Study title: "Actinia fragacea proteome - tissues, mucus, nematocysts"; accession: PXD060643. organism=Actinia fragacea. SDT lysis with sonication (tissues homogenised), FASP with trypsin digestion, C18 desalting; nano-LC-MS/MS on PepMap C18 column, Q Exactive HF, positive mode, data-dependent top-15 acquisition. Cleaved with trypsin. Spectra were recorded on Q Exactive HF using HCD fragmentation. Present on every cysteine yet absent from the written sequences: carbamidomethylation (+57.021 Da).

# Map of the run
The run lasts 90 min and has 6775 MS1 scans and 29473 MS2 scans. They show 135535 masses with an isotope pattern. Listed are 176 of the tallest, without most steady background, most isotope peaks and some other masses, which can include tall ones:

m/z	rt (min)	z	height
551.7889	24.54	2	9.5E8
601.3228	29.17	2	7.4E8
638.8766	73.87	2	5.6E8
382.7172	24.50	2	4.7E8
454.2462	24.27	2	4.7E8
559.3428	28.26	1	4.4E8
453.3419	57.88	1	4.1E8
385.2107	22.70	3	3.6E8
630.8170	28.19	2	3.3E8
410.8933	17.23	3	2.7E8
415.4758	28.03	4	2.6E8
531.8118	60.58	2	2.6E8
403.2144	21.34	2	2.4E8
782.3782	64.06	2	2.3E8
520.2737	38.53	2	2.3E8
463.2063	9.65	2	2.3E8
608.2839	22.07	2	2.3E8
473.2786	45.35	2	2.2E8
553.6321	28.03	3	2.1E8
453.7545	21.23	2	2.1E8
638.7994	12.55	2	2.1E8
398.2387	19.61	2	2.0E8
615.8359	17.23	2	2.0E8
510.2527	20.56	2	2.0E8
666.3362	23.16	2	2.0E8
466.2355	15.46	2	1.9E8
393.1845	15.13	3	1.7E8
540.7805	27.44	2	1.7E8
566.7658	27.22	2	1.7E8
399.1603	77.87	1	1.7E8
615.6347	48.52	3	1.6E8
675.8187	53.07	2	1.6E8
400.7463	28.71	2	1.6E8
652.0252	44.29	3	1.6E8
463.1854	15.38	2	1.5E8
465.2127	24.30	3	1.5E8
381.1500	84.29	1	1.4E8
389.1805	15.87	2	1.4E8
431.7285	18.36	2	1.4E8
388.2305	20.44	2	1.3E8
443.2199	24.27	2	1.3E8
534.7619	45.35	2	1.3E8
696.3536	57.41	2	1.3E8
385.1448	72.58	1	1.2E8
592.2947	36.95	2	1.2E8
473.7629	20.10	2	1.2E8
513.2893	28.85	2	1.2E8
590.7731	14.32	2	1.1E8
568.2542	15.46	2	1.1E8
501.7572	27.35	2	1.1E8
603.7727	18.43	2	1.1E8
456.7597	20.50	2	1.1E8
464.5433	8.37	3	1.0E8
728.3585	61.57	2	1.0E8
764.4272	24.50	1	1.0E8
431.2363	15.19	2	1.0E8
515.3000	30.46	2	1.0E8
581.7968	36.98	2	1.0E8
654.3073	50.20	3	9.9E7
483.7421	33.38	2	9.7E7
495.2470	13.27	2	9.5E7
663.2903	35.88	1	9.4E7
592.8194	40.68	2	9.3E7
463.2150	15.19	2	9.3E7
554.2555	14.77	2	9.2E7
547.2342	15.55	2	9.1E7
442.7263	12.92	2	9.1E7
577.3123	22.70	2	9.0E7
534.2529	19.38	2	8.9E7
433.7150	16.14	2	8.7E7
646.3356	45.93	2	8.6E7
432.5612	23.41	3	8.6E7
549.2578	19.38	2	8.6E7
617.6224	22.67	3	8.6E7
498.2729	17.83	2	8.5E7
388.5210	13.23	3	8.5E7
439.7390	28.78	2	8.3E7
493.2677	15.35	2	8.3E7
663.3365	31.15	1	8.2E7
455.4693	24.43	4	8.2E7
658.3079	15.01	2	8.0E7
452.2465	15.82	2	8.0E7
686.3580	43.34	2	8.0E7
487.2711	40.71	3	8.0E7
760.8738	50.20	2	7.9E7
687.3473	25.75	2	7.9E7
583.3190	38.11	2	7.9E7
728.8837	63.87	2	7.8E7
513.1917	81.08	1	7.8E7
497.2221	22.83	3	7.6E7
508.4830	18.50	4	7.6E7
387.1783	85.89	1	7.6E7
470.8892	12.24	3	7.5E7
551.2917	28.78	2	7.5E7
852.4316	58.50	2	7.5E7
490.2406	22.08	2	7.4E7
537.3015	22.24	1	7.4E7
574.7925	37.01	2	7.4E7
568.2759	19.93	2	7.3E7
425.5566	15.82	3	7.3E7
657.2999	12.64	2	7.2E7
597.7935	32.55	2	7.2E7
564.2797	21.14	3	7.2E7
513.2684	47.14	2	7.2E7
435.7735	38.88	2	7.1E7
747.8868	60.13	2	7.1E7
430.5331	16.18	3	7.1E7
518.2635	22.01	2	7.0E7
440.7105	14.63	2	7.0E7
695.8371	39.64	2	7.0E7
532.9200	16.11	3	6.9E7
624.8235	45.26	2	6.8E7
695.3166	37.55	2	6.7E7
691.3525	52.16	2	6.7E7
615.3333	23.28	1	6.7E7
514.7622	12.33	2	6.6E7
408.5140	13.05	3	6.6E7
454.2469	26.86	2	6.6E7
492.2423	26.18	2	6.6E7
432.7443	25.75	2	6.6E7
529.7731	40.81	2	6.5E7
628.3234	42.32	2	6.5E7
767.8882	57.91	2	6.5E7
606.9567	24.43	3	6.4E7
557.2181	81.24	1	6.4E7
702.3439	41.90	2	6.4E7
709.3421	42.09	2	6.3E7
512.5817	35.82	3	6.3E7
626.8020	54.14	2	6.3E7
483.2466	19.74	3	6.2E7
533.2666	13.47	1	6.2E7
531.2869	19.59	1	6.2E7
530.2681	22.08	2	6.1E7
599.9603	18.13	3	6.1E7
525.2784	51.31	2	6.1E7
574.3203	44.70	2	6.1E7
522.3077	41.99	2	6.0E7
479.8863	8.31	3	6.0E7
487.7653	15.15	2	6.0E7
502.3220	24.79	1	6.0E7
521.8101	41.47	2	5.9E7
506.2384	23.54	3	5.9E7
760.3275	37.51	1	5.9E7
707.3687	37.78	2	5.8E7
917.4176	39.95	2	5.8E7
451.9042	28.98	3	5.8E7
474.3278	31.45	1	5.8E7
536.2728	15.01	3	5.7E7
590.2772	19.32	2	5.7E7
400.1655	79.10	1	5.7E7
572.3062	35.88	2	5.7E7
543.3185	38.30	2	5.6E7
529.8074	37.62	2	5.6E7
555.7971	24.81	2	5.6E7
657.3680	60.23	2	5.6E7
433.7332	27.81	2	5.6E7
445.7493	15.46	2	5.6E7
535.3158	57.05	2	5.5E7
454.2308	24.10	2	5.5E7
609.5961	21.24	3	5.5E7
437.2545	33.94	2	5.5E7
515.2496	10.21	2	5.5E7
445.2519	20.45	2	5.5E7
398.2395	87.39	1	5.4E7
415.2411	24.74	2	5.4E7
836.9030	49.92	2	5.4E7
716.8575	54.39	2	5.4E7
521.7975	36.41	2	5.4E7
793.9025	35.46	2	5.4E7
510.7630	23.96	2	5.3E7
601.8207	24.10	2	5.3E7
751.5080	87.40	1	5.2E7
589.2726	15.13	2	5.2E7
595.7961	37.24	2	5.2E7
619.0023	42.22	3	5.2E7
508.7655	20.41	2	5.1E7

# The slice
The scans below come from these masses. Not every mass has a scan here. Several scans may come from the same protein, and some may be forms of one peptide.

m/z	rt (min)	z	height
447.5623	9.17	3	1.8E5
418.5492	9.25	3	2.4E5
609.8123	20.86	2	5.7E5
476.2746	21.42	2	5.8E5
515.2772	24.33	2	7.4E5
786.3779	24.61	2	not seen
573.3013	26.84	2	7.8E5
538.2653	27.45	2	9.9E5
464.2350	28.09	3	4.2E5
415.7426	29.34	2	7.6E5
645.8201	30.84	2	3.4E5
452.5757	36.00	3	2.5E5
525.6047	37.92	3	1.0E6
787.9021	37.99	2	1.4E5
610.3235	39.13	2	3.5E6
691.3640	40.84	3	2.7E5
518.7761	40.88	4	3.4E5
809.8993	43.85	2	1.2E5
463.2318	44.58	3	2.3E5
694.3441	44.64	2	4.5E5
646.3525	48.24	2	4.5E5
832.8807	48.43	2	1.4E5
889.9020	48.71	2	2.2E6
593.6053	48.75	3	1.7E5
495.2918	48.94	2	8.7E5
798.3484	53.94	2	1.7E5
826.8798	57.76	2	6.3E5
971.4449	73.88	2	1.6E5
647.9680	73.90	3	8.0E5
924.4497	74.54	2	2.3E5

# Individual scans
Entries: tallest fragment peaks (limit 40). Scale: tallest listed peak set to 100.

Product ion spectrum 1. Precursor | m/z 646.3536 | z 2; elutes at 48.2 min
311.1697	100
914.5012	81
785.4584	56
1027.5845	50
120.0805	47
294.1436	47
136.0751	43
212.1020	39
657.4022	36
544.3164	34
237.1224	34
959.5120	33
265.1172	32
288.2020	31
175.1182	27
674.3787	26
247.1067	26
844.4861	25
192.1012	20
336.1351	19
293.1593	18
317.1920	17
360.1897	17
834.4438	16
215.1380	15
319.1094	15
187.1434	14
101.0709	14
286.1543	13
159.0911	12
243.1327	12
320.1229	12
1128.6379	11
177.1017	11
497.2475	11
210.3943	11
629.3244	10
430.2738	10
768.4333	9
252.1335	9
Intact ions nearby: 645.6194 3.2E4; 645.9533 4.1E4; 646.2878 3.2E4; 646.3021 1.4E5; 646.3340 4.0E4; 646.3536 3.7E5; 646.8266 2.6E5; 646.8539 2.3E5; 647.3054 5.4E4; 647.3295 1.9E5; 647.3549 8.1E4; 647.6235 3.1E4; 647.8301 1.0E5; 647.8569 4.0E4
Top hit: YTIEQLNLAAR
Conf.: very strong
Peak identities: {"imm Q": 101.0709, "imm Y": 136.0751, "y1": 175.1182, "int(TI-28)": 187.1434, "int(TI)": 215.1380, "a2": 237.1224, "int(IE)": 243.1327, "b2-18": 247.1067, "b2": 265.1172, "y3": 317.1920, "b3-18": 360.1897, "y4": 430.2738, "y5": 544.3164, "y6": 657.4022, "y7-17": 768.4333, "y7": 785.4584, "y8": 914.5012, "y9": 1027.5845, "y10": 1128.6379}

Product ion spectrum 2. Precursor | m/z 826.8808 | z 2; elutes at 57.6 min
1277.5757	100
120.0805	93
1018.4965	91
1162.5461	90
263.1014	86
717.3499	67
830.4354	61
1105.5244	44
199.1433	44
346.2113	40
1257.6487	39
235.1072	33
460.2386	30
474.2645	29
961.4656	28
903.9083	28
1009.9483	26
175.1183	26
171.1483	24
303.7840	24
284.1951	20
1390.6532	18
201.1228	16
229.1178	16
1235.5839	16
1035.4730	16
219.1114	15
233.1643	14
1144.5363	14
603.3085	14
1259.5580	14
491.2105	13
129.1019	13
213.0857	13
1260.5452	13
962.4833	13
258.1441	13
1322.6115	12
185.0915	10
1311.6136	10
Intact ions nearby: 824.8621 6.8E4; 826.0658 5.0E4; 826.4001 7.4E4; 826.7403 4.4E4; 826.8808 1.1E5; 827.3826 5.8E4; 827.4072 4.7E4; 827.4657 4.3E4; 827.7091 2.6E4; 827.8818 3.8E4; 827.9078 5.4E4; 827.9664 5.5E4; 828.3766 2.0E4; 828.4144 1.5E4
Top hit: FDIDGSGMINEGELR
Conf.: very strong
Peak identities: {"imm F": 120.0805, "y1": 175.1183, "int(DI-28)": 201.1228, "int(DI)": 229.1178, "a2": 235.1072, "b2": 263.1014, "y4": 474.2645, "b4": 491.2105, "y5": 603.3085, "y6": 717.3499, "y7": 830.4354, "y8": 961.4656, "y9": 1018.4965, "y10": 1105.5244, "y11-18": 1144.5363, "y11": 1162.5461, "y12-18": 1259.5580, "y12-17": 1260.5452, "y12": 1277.5757, "y13": 1390.6532}

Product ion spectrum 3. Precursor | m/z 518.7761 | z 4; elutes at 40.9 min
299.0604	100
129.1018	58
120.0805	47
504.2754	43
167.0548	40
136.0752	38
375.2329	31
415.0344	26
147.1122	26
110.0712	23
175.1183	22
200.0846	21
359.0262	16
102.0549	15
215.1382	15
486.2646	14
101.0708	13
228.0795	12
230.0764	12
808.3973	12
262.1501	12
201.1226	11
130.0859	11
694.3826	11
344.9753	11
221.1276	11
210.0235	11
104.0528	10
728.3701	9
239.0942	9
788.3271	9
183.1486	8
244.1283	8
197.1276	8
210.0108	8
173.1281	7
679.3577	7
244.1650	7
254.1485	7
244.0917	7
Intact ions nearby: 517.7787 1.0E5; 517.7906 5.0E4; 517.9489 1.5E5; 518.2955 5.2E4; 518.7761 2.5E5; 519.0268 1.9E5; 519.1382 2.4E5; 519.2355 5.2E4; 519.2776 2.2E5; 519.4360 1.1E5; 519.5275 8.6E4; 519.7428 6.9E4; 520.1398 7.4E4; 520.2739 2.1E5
Top hit: LKEEIDQLKEDNIELSR
Conf.: strong
Peak identities: {"imm Q": 101.0708, "imm E": 102.0549, "y1": 175.1183, "y4-17(2+)": 244.1283, "y2": 262.1501, "y3": 375.2329, "y4-18": 486.2646, "y4": 504.2754}

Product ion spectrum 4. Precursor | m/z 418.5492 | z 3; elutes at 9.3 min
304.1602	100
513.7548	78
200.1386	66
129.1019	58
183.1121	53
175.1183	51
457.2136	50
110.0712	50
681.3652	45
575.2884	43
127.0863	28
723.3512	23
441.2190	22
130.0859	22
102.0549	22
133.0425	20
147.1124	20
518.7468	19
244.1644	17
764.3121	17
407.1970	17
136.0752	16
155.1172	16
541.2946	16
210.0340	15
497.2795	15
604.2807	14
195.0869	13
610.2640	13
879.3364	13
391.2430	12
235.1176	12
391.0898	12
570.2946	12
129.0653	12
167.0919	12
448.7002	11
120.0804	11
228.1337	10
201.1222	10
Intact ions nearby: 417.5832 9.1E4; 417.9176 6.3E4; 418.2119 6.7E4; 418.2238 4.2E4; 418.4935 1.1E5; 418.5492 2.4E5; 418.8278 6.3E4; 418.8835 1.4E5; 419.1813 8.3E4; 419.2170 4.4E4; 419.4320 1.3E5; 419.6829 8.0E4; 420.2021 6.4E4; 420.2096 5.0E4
Top hit: NLLNSHRDER
Conf.: very strong
Peak identities: {"imm E": 102.0549, "imm H": 110.0712, "y1": 175.1183, "a2": 200.1386, "b2": 228.1337, "y2": 304.1602, "y7-17(2+)": 448.7002, "y7(2+)": 457.2136, "y8(2+)": 513.7548, "y9(2+)": 570.2946, "y4": 575.2884}

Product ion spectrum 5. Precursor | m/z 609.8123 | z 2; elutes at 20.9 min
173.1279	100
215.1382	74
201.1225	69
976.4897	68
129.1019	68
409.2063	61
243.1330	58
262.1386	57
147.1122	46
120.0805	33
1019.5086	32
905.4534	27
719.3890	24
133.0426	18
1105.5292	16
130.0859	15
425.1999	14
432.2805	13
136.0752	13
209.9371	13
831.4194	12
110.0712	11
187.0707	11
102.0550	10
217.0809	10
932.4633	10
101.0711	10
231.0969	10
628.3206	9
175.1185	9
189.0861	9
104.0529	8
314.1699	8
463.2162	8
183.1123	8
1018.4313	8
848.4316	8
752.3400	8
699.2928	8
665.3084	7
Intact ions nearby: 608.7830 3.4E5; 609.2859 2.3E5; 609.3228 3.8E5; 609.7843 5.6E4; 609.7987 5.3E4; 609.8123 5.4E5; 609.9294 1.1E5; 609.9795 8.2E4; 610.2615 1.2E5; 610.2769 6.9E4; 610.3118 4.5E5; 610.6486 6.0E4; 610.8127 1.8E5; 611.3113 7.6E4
Top hit: IEAGEGTETAIK
Conf.: very strong
Peak identities: {"imm E": 102.0550, "y1-18": 129.1019, "y1-17": 130.0859, "y1": 147.1122, "a2": 215.1382, "b2": 243.1330, "b3": 314.1699, "y4": 432.2805, "y7": 719.3890, "y8": 848.4316, "y9": 905.4534, "y10": 976.4897, "y11": 1105.5292}

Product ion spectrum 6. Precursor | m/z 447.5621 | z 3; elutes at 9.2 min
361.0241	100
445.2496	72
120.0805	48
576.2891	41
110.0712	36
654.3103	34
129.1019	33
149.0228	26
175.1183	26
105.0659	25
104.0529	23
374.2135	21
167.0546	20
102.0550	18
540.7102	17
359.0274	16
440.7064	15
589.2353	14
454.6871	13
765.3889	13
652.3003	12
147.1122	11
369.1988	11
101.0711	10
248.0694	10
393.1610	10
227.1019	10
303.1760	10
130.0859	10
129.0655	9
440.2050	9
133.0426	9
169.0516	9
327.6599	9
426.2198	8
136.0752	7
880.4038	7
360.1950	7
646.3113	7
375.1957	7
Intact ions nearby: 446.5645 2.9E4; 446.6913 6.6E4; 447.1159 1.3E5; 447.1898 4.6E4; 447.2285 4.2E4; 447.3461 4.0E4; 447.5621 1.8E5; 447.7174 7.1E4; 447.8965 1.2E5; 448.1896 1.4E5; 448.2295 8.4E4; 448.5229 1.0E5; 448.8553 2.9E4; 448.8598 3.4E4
Top hit: KHQEELMAAQR
Conf.: very strong
Peak identities: {"imm Q": 101.0711, "imm E": 102.0550, "imm M": 104.0529, "imm H": 110.0712, "y1": 175.1183, "y2": 303.1760, "y3": 374.2135, "b7-17(2+)": 440.2050, "y4": 445.2496, "y5": 576.2891, "b5": 652.3003, "b6": 765.3889}

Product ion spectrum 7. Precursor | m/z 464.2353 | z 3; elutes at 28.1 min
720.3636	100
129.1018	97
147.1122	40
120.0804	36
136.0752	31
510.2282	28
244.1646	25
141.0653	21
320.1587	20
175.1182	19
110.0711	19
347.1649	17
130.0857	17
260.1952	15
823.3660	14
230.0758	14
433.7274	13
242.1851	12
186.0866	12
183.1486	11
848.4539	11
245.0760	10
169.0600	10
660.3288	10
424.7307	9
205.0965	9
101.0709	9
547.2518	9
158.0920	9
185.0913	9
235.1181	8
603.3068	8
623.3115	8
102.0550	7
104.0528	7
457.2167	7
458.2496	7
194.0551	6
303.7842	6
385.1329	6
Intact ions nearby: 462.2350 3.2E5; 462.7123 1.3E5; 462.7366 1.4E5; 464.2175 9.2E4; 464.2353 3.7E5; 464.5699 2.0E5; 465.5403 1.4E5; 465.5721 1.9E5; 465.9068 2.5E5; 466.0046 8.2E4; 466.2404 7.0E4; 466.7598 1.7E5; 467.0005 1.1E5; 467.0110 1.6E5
Top hit: ANDELKPLYGDR
Conf.: very strong
Peak identities: {"imm E": 102.0550, "imm Y": 136.0752, "a2": 158.0920, "b2-17": 169.0600, "y1": 175.1182, "b2": 186.0866, "y3": 347.1649, "y7(2+)": 424.7307, "y4": 510.2282, "y10(2+)": 603.3068, "y5": 623.3115, "y11(2+)": 660.3288, "y6": 720.3636, "y7": 848.4539}

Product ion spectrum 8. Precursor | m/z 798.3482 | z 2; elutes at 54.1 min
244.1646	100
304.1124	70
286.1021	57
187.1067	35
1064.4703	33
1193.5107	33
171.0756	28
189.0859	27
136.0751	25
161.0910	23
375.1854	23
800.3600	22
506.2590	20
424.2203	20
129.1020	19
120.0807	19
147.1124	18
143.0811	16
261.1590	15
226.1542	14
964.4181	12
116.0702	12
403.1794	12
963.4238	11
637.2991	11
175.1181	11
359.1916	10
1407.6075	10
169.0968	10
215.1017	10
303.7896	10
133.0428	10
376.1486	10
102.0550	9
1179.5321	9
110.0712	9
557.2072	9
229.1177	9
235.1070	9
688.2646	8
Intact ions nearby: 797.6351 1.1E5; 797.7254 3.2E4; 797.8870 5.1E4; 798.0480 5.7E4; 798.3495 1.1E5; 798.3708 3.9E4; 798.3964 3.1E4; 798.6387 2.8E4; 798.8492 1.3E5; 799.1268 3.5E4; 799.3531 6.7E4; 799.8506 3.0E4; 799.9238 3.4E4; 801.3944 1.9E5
Top hit: STDVETYYMFDPK
Conf.: very strong
Peak identities: {"imm E": 102.0550, "imm F": 120.0807, "y1-18": 129.1020, "imm Y": 136.0751, "y1": 147.1124, "a2": 161.0910, "b2-18": 171.0756, "int(DV-28)": 187.1067, "b2": 189.0859, "int(DV)": 215.1017, "y2-18": 226.1542, "int(VE)": 229.1177, "y2": 244.1646, "b3-18": 286.1021, "b3": 304.1124, "y3": 359.1916, "a4": 375.1854, "b4": 403.1794, "y4": 506.2590, "int(YMFD)": 557.2072, "y5": 637.2991, "y6": 800.3600, "y7": 963.4238, "y8": 1064.4703, "y9": 1193.5107, "y11": 1407.6075}

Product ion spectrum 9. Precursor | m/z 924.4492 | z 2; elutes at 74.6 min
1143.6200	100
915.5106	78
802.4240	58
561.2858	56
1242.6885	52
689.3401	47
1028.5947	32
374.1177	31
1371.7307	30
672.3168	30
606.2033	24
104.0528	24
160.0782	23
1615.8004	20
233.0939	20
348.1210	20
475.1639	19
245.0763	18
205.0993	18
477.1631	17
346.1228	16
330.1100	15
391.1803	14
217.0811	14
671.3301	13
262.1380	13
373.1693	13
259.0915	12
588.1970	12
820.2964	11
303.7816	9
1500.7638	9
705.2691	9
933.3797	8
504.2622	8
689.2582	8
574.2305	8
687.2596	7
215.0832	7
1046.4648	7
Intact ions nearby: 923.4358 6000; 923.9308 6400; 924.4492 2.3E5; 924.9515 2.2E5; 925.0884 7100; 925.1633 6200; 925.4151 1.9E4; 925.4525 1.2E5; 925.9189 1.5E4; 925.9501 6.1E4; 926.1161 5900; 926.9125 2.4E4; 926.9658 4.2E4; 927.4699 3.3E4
Top hit: unassigned

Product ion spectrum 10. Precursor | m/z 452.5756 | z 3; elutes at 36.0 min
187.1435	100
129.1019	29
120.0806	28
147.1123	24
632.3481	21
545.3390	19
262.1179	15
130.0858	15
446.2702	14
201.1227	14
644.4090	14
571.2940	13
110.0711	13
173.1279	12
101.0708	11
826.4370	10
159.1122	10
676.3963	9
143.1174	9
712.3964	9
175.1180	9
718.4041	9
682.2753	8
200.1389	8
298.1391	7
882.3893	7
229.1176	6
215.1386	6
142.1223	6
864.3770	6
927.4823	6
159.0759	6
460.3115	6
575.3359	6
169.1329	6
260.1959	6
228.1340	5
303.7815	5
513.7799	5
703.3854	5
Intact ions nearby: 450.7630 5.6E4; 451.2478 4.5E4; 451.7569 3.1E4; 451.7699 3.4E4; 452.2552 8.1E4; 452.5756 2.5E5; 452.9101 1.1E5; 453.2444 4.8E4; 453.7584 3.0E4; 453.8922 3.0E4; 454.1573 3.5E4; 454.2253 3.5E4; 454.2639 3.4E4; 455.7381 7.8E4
Top hit: TIDSLNHDLSLK
Conf.: very strong
Peak identities: {"imm H": 110.0711, "y1-18": 129.1019, "y1-17": 130.0858, "y1": 147.1123, "int(SL-28)": 173.1279, "a2": 187.1435, "int(LN-28)": 200.1389, "int(SL)": 201.1227, "b2": 215.1386, "int(LN)": 228.1340, "int(ID)": 229.1176, "y2": 260.1959, "y4": 460.3115, "y9(2+)": 513.7799, "y10(2+)": 571.2940, "y5": 575.3359, "y6": 712.3964, "y7": 826.4370}

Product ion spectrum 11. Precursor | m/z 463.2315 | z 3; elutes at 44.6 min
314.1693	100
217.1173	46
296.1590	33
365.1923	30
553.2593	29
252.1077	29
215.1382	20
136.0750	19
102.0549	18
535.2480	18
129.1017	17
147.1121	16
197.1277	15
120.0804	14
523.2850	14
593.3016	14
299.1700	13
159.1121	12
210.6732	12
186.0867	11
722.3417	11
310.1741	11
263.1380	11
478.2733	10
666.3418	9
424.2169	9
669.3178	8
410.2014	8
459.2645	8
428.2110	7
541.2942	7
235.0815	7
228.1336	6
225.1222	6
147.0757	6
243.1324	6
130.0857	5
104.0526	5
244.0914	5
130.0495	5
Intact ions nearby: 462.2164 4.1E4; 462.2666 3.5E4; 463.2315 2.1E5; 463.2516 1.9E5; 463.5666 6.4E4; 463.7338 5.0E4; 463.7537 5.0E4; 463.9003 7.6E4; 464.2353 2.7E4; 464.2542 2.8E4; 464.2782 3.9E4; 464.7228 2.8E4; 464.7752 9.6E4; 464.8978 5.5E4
Top hit: NHLIDEIENYK
Conf.: very strong
Peak identities: {"imm E": 102.0549, "y1-18": 129.1017, "y1-17": 130.0857, "imm Y": 136.0750, "y2-17(2+)": 147.0757, "y1": 147.1121, "b2-17": 235.0815, "b2": 252.1077, "y2": 310.1741, "b3": 365.1923, "y3": 424.2169, "b4": 478.2733, "y4-18": 535.2480, "y4": 553.2593, "b5": 593.3016, "y5": 666.3418, "b6": 722.3417}

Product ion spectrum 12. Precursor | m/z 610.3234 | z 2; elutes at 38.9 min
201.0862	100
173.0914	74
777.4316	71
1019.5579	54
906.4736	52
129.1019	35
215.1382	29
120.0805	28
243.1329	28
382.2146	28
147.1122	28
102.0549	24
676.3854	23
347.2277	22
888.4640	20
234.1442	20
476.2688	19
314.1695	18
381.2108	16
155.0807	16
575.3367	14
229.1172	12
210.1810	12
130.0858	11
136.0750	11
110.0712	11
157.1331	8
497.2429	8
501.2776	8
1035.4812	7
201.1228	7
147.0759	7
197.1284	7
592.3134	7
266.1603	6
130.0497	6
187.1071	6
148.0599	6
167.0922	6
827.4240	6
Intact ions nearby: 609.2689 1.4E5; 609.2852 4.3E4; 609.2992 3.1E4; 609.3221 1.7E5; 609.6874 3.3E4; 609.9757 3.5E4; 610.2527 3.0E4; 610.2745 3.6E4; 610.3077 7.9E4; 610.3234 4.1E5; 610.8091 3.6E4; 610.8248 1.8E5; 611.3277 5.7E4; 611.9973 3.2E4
Top hit: EALTDELTSLK
Conf.: moderate
Peak identities: {"a1": 102.0549, "y1-18": 129.1019, "y1-17": 130.0858, "y1": 147.1122, "a2": 173.0914, "int(LT-18)": 197.1284, "b2": 201.0862, "int(SL)": 201.1228, "int(LT)": 215.1382, "int(EL)": 243.1329, "b3": 314.1695, "y3": 347.2277, "y9-18(2+)": 501.2776, "y8-18": 888.4640, "y8": 906.4736, "y9": 1019.5579}

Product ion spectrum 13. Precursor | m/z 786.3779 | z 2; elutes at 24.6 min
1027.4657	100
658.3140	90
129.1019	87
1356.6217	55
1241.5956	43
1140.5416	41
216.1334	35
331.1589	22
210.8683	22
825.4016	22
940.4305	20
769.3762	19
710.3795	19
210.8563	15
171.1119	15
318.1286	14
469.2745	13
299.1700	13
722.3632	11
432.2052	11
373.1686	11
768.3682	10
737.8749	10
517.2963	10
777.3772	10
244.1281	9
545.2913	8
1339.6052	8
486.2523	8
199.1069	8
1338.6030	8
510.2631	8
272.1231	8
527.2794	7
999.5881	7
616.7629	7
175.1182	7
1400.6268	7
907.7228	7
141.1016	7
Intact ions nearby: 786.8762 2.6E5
Top hit: SKDTLSDDTVAYTR
Conf.: very strong
Peak identities: {"int(VA)": 171.1119, "y1": 175.1182, "b2-17": 199.1069, "b2": 216.1334, "int(KD)": 244.1281, "b3": 331.1589, "b4": 432.2052, "y4": 510.2631, "a5": 517.2963, "b5-18": 527.2794, "b5": 545.2913, "y6": 710.3795, "parent-18(2+)": 777.3772, "y7": 825.4016, "y8": 940.4305, "y9": 1027.4657, "y10": 1140.5416, "y11": 1241.5956, "y12-18": 1338.6030, "y12-17": 1339.6052, "y12": 1356.6217}

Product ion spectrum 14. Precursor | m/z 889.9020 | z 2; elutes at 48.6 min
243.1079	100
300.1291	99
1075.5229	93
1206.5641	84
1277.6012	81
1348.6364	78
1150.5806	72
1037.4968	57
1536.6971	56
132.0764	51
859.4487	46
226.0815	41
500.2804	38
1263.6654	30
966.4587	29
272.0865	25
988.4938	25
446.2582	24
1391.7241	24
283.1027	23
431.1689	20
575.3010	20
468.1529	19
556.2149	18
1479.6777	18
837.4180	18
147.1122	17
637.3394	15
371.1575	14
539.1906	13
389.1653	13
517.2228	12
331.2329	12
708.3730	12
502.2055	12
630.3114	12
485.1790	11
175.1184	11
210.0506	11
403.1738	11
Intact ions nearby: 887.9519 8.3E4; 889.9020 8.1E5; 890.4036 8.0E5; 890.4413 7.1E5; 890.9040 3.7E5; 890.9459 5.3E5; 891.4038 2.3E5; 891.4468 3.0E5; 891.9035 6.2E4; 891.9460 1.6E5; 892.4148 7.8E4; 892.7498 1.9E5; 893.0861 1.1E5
Top hit: NQGMAAMSEGNLEDAIK
Conf.: very strong
Peak identities: {"y1": 147.1122, "b2-17": 226.0815, "b2": 243.1079, "b3-17": 283.1027, "b3": 300.1291, "y3": 331.2329, "a4": 403.1738, "b4": 431.1689, "y4": 446.2582, "b5-17": 485.1790, "b5": 502.2055, "b6-17": 556.2149, "y5": 575.3010, "y8": 859.4487, "y9": 988.4938, "y10": 1075.5229, "y11": 1206.5641, "y12": 1277.6012, "y13": 1348.6364, "y14": 1479.6777, "y15": 1536.6971}
Apparently also in the isolation window: DSSVQILAEEAHPLDR, 2+, precursor 890.44. Ions: y1 175.1184, b4 389.1653, y4 500.2804, b5 517.2228, b6 630.3114, y5 637.3394, y6 708.3730, y7 837.4180, y8 966.4587, y9 1037.4968, y10 1150.5806, y11 1263.6654, y12 1391.7241

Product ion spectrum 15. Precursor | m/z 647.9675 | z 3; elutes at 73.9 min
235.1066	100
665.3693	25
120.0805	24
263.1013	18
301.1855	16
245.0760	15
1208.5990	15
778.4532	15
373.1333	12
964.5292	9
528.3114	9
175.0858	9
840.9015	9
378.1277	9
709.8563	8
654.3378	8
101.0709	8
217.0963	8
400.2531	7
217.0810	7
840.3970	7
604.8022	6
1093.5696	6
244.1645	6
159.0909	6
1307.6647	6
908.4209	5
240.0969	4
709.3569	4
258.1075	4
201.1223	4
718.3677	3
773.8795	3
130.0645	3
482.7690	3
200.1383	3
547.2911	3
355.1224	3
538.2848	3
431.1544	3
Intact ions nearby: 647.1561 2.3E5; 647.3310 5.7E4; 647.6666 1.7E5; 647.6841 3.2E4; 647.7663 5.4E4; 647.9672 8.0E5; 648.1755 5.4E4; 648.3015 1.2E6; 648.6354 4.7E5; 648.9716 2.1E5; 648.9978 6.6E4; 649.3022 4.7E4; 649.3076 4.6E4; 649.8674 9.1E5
Top hit: DFDEQVDEWLHQVGPK
Conf.: very strong
Peak identities: {"imm Q": 101.0709, "imm F": 120.0805, "imm W": 159.0909, "int(DE-28)": 217.0810, "a2": 235.1066, "int(EQ-18)": 240.0969, "y2": 244.1645, "int(DE)": 245.0760, "int(EQ)": 258.1075, "b2": 263.1013, "y3": 301.1855, "int(DEQ-18)": 355.1224, "int(DEQ)": 373.1333, "b3": 378.1277, "y4": 400.2531, "int(DEW)": 431.1544, "y8(2+)": 482.7690, "y5": 528.3114, "y9-18(2+)": 538.2848, "y9(2+)": 547.2911, "y10(2+)": 604.8022, "y11(2+)": 654.3378, "y6": 665.3693, "y12-18(2+)": 709.3569, "y12-17(2+)": 709.8563, "y12(2+)": 718.3677, "y13-18(2+)": 773.8795, "y7": 778.4532, "y14(2+)": 840.3970, "y14(2+)+i": 840.9015, "y8": 964.5292, "y9": 1093.5696, "y10": 1208.5990, "y11": 1307.6647}

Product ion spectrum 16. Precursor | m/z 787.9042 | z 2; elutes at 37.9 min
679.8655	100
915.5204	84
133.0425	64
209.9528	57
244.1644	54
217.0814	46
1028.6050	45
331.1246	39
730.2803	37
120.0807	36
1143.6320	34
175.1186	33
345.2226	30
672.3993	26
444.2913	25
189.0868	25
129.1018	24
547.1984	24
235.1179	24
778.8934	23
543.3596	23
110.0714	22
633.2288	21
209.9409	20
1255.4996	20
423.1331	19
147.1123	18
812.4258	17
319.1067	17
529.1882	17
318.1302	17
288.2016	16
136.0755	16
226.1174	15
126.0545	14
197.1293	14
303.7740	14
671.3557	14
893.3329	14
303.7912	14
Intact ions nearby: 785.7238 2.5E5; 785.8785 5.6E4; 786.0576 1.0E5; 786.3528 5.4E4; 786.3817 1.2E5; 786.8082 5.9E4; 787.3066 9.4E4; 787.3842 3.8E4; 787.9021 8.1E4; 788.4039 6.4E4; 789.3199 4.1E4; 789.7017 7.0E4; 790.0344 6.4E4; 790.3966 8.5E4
Top hit: SETNDLKDEVVGLR
Conf.: very strong
Peak identities: {"y1": 175.1186, "a2": 189.0868, "b2": 217.0814, "y2": 288.2016, "b3": 318.1302, "int(TND)": 331.1246, "y3": 345.2226, "y4": 444.2913, "b5-18": 529.1882, "y5": 543.3596, "b5": 547.1984, "y12-17(2+)": 671.3557, "y6": 672.3993, "y12(2+)": 679.8655, "parent-18(2+)": 778.8934, "y8": 915.5204, "y9": 1028.6050, "y10": 1143.6320}

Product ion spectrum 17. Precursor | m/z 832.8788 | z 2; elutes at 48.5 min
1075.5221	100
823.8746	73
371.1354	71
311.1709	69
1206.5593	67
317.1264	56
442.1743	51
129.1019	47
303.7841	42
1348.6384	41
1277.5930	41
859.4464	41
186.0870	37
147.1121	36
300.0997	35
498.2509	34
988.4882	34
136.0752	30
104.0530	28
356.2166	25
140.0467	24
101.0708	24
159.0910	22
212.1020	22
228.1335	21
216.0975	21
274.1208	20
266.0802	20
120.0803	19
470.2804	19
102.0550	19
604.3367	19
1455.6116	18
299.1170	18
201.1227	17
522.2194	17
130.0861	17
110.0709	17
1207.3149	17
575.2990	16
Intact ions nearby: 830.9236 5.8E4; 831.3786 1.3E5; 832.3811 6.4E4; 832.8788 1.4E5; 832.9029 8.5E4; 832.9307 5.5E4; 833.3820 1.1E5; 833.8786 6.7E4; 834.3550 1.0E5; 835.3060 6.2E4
Against scan 14, this peptide measures about 114.05 Da lighter. Recurring here: scan 14's y1, y5, y8, y9, y10, y11, y12 and y13. Moved by the same mass: that scan's b3 to 186.0870 (b2 here), b4 to 317.1264 (b3 here).
Top hit: QGMAAMSEGNLEDAIK
Conf.: very strong
Peak identities: {"a1": 101.0708, "imm E": 102.0550, "imm M": 104.0530, "y1-18": 129.1019, "y1-17": 130.0861, "y1": 147.1121, "b2": 186.0870, "int(NL)": 228.1335, "int(MAA)": 274.1208, "b3-18": 299.1170, "b3-17": 300.0997, "b3": 317.1264, "b4-17": 371.1354, "b5-17": 442.1743, "y5": 575.2990, "parent-18(2+)": 823.8746, "y8": 859.4464, "y9": 988.4882, "y10": 1075.5221, "y11": 1206.5593, "y12": 1277.5930, "y13": 1348.6384}

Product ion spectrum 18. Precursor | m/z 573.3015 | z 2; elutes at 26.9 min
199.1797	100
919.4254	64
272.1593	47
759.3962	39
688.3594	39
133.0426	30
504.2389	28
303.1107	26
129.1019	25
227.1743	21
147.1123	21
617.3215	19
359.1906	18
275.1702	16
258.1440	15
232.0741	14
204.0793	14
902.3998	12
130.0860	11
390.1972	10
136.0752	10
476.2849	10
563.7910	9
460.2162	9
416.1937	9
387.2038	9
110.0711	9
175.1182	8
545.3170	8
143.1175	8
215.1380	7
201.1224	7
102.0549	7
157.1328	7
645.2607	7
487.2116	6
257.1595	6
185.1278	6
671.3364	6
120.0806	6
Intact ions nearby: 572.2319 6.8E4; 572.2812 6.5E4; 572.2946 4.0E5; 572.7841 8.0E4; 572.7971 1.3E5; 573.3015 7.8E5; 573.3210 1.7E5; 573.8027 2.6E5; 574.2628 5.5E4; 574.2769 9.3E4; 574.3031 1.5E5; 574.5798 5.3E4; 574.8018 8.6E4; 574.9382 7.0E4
Top hit: IICAALNDQK
Conf.: very strong
Peak identities: {"y1-18": 129.1019, "y1-17": 130.0860, "imm C(cam)": 133.0426, "y1": 147.1123, "int(AL-28)": 157.1328, "int(AL)": 185.1278, "a2": 199.1797, "int(CA-28)": 204.0793, "b2": 227.1743, "int(CA)": 232.0741, "y2-18": 257.1595, "y2-17": 258.1440, "y2": 275.1702, "int(CAA)": 303.1107, "b3": 387.2038, "y3": 390.1972, "int(ICAA)": 416.1937, "y8(2+)": 460.2162, "y4-17": 487.2116, "y4": 504.2389, "y5": 617.3215, "y6-17": 671.3364, "y6": 688.3594, "y7": 759.3962, "y8-17": 902.3998, "y8": 919.4254}

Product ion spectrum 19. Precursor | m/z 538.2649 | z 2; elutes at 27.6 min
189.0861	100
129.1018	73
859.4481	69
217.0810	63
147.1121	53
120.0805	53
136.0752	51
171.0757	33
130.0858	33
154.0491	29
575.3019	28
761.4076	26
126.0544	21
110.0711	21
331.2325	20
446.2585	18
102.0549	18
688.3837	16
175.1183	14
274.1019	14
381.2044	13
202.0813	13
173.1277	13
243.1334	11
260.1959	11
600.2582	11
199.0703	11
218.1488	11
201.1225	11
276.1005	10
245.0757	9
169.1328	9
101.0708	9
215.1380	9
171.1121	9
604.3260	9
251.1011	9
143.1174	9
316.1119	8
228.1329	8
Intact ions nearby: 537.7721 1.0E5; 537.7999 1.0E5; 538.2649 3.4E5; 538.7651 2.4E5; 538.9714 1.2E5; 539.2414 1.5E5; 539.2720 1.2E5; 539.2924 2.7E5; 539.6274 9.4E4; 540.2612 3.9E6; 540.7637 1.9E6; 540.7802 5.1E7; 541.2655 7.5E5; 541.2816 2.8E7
Relative to scan 17, the neutral mass is about 589.23 Da lighter. Recurring here: scan 17's y1, y5 and y8.
Top hit: SEGNLEDAIK
Conf.: very strong
Peak identities: {"imm E": 102.0549, "y1-18": 129.1018, "y1-17": 130.0858, "y1": 147.1121, "a2": 189.0861, "b2-18": 199.0703, "int(LE-28)": 215.1380, "b2": 217.0810, "int(NL)": 228.1329, "int(LE)": 243.1334, "int(ED)": 245.0757, "y2": 260.1959, "b3": 274.1019, "int(EDA)": 316.1119, "y3": 331.2325, "y4": 446.2585, "y5": 575.3019, "y6": 688.3837, "y8": 859.4481}

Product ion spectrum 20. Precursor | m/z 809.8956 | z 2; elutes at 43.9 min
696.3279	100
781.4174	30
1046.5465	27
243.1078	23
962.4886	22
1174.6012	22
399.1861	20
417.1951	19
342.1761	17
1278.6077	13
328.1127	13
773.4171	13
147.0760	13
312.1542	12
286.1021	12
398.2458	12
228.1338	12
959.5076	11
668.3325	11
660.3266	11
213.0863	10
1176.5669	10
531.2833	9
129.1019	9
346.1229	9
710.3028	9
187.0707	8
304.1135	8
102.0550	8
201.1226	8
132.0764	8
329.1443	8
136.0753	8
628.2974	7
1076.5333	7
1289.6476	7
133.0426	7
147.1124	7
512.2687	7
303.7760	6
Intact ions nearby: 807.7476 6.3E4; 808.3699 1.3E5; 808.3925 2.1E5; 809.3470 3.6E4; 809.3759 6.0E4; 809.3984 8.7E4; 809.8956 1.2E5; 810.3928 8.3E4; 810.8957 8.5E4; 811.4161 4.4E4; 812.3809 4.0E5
Top hit: ESEVQSSVIELENR
Conf.: very strong
Peak identities: {"a1": 102.0550, "b3-18": 328.1127, "b3": 346.1229, "y4": 531.2833, "y5": 660.3266, "y6": 773.4171, "y8": 959.5076, "y9": 1046.5465, "y10": 1174.6012}

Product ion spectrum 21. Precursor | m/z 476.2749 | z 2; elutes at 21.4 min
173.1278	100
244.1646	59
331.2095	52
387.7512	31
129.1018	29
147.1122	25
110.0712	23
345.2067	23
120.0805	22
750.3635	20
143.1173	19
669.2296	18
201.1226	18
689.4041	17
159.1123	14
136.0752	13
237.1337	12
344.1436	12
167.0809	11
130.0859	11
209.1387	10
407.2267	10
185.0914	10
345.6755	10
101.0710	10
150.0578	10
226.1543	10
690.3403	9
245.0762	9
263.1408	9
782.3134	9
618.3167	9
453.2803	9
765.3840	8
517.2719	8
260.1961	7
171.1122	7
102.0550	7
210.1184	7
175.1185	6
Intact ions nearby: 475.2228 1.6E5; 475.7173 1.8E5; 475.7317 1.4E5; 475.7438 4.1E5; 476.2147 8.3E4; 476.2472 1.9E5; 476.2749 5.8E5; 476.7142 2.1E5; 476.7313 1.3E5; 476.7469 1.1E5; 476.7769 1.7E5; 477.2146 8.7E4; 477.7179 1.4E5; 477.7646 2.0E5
Top hit: HVKPGGIIM
Conf.: weak
Peak identities: {"imm H": 110.0712, "y1": 150.0578, "a2": 209.1387, "b2": 237.1337, "y2": 263.1408, "b7(2+)": 345.2067, "b7": 689.4041}

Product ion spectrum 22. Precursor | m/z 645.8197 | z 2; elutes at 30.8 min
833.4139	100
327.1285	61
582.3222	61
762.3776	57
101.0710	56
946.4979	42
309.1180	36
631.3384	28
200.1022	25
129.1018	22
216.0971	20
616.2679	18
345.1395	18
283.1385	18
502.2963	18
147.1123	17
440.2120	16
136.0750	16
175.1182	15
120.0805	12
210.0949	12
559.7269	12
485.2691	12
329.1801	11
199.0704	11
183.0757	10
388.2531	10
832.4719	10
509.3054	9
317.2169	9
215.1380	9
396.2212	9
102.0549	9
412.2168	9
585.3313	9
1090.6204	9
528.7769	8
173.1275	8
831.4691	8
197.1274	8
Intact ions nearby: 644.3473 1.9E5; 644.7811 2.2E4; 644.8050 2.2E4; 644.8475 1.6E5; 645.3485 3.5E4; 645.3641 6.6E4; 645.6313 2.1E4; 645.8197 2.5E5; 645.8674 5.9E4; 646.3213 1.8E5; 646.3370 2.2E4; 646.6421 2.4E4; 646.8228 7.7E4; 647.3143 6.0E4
Top hit: ESQLAMENAGLK
Conf.: very strong
Peak identities: {"imm Q": 101.0710, "a1": 102.0549, "y1-18": 129.1018, "y1": 147.1123, "b2-18": 199.0704, "int(SQ)": 216.0971, "y3": 317.2169, "b3-18": 327.1285, "int(SQL)": 329.1801, "b3": 345.1395, "y4": 388.2531, "b4-18": 440.2120, "y5-17": 485.2691, "y5": 502.2963, "y10-18(2+)": 528.7769, "y6": 631.3384, "y7": 762.3776, "y8": 833.4139, "y9": 946.4979}

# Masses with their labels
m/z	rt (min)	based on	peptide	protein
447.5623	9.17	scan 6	KHQEELMAAQR	Major antigen-like (A0A6P8ILJ0)
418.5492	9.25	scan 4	NLLNSHRDER	Major antigen-like (A0A6P8ILJ0)
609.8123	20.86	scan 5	IEAGEGTETAIK	Early endosome antigen 1-like (A0A6P8IUA8)
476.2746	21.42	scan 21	HVKPGGIIM (only a guess)	Methyltransferase-like protein 27 (A0A6P8IHB2), if the peptide is right
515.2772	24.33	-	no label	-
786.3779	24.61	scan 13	SKDTLSDDTVAYTR	Major antigen-like (A0A6P8ILJ0)
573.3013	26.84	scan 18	IICAALNDQK	Methyltransferase-like protein 27 (A0A6P8IHB2)
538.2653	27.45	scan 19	SEGNLEDAIK	Hsc70-interacting protein-like isoform X1 (A0A6P8H644)
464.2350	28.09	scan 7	ANDELKPLYGDR	Major antigen-like (A0A6P8ILJ0)
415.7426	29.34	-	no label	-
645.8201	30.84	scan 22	ESQLAMENAGLK	Early endosome antigen 1-like (A0A6P8IUA8)
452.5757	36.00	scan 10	TIDSLNHDLSLK	Major antigen-like (A0A6P8ILJ0)
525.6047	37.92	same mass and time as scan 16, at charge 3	SETNDLKDEVVGLR	Major antigen-like (A0A6P8ILJ0)
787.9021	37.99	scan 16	SETNDLKDEVVGLR	Major antigen-like (A0A6P8ILJ0)
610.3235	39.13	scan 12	EALTDELTSLK (uncertain)	Major antigen-like (A0A6P8ILJ0), if the peptide is right
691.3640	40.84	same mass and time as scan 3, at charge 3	LKEEIDQLKEDNIELSR	Major antigen-like (A0A6P8ILJ0)
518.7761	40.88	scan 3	LKEEIDQLKEDNIELSR	Major antigen-like (A0A6P8ILJ0)
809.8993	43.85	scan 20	ESEVQSSVIELENR	Early endosome antigen 1-like (A0A6P8IUA8)
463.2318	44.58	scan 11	NHLIDEIENYK	Major antigen-like (A0A6P8ILJ0)
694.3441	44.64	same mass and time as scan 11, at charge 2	NHLIDEIENYK	Major antigen-like (A0A6P8ILJ0)
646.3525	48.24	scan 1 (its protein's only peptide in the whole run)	YTIEQLNLAAR	Uncharacterized protein LOC116296003 (A0A6P8I4J0) (rests on one peptide)
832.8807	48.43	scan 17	QGMAAMSEGNLEDAIK	Hsc70-interacting protein-like isoform X1 (A0A6P8H644)
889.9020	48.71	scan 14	NQGMAAMSEGNLEDAIK	Hsc70-interacting protein-like isoform X1 (A0A6P8H644)
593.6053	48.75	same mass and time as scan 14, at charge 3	NQGMAAMSEGNLEDAIK	Hsc70-interacting protein-like isoform X1 (A0A6P8H644)
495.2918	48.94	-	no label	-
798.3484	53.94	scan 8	STDVETYYMFDPK	VWFA domain-containing protein (A0A6P8J883)
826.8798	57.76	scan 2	FDIDGSGMINEGELR	Myosin-2 essential light chain-like (A0A6P8IXX1)
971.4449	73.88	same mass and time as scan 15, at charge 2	DFDEQVDEWLHQVGPK	Hsc70-interacting protein-like isoform X1 (A0A6P8H644)
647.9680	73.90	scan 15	DFDEQVDEWLHQVGPK	Hsc70-interacting protein-like isoform X1 (A0A6P8H644)
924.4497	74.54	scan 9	no label	-

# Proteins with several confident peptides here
- Scans 3, 4, 6, 7, 10, 11, 13 and 16: 8 peptides of Major antigen-like (LOC116302482, A0A6P8ILJ0, Actinia tenebrosa). These scans cover residues 27-40, 121-131, 1384-1394, 1407-1423, 1479-1488, 1577-1590, 1645-1656 and 2101-2112 of its 3603 residues. Scan 12 may belong here too.
- Scans 5, 20 and 22: 3 peptides of Early endosome antigen 1-like (LOC116305142, A0A6P8IUA8, Actinia tenebrosa). These scans cover residues 265-276, 509-520 and 664-677 of its 963 residues.
- Scans 14, 15, 17 and 19: 4 peptides of Hsc70-interacting protein-like isoform X1 (LOC116288312, A0A6P8H644, Actinia tenebrosa). These scans cover residues 129-145 and 222-237 of its 465 residues.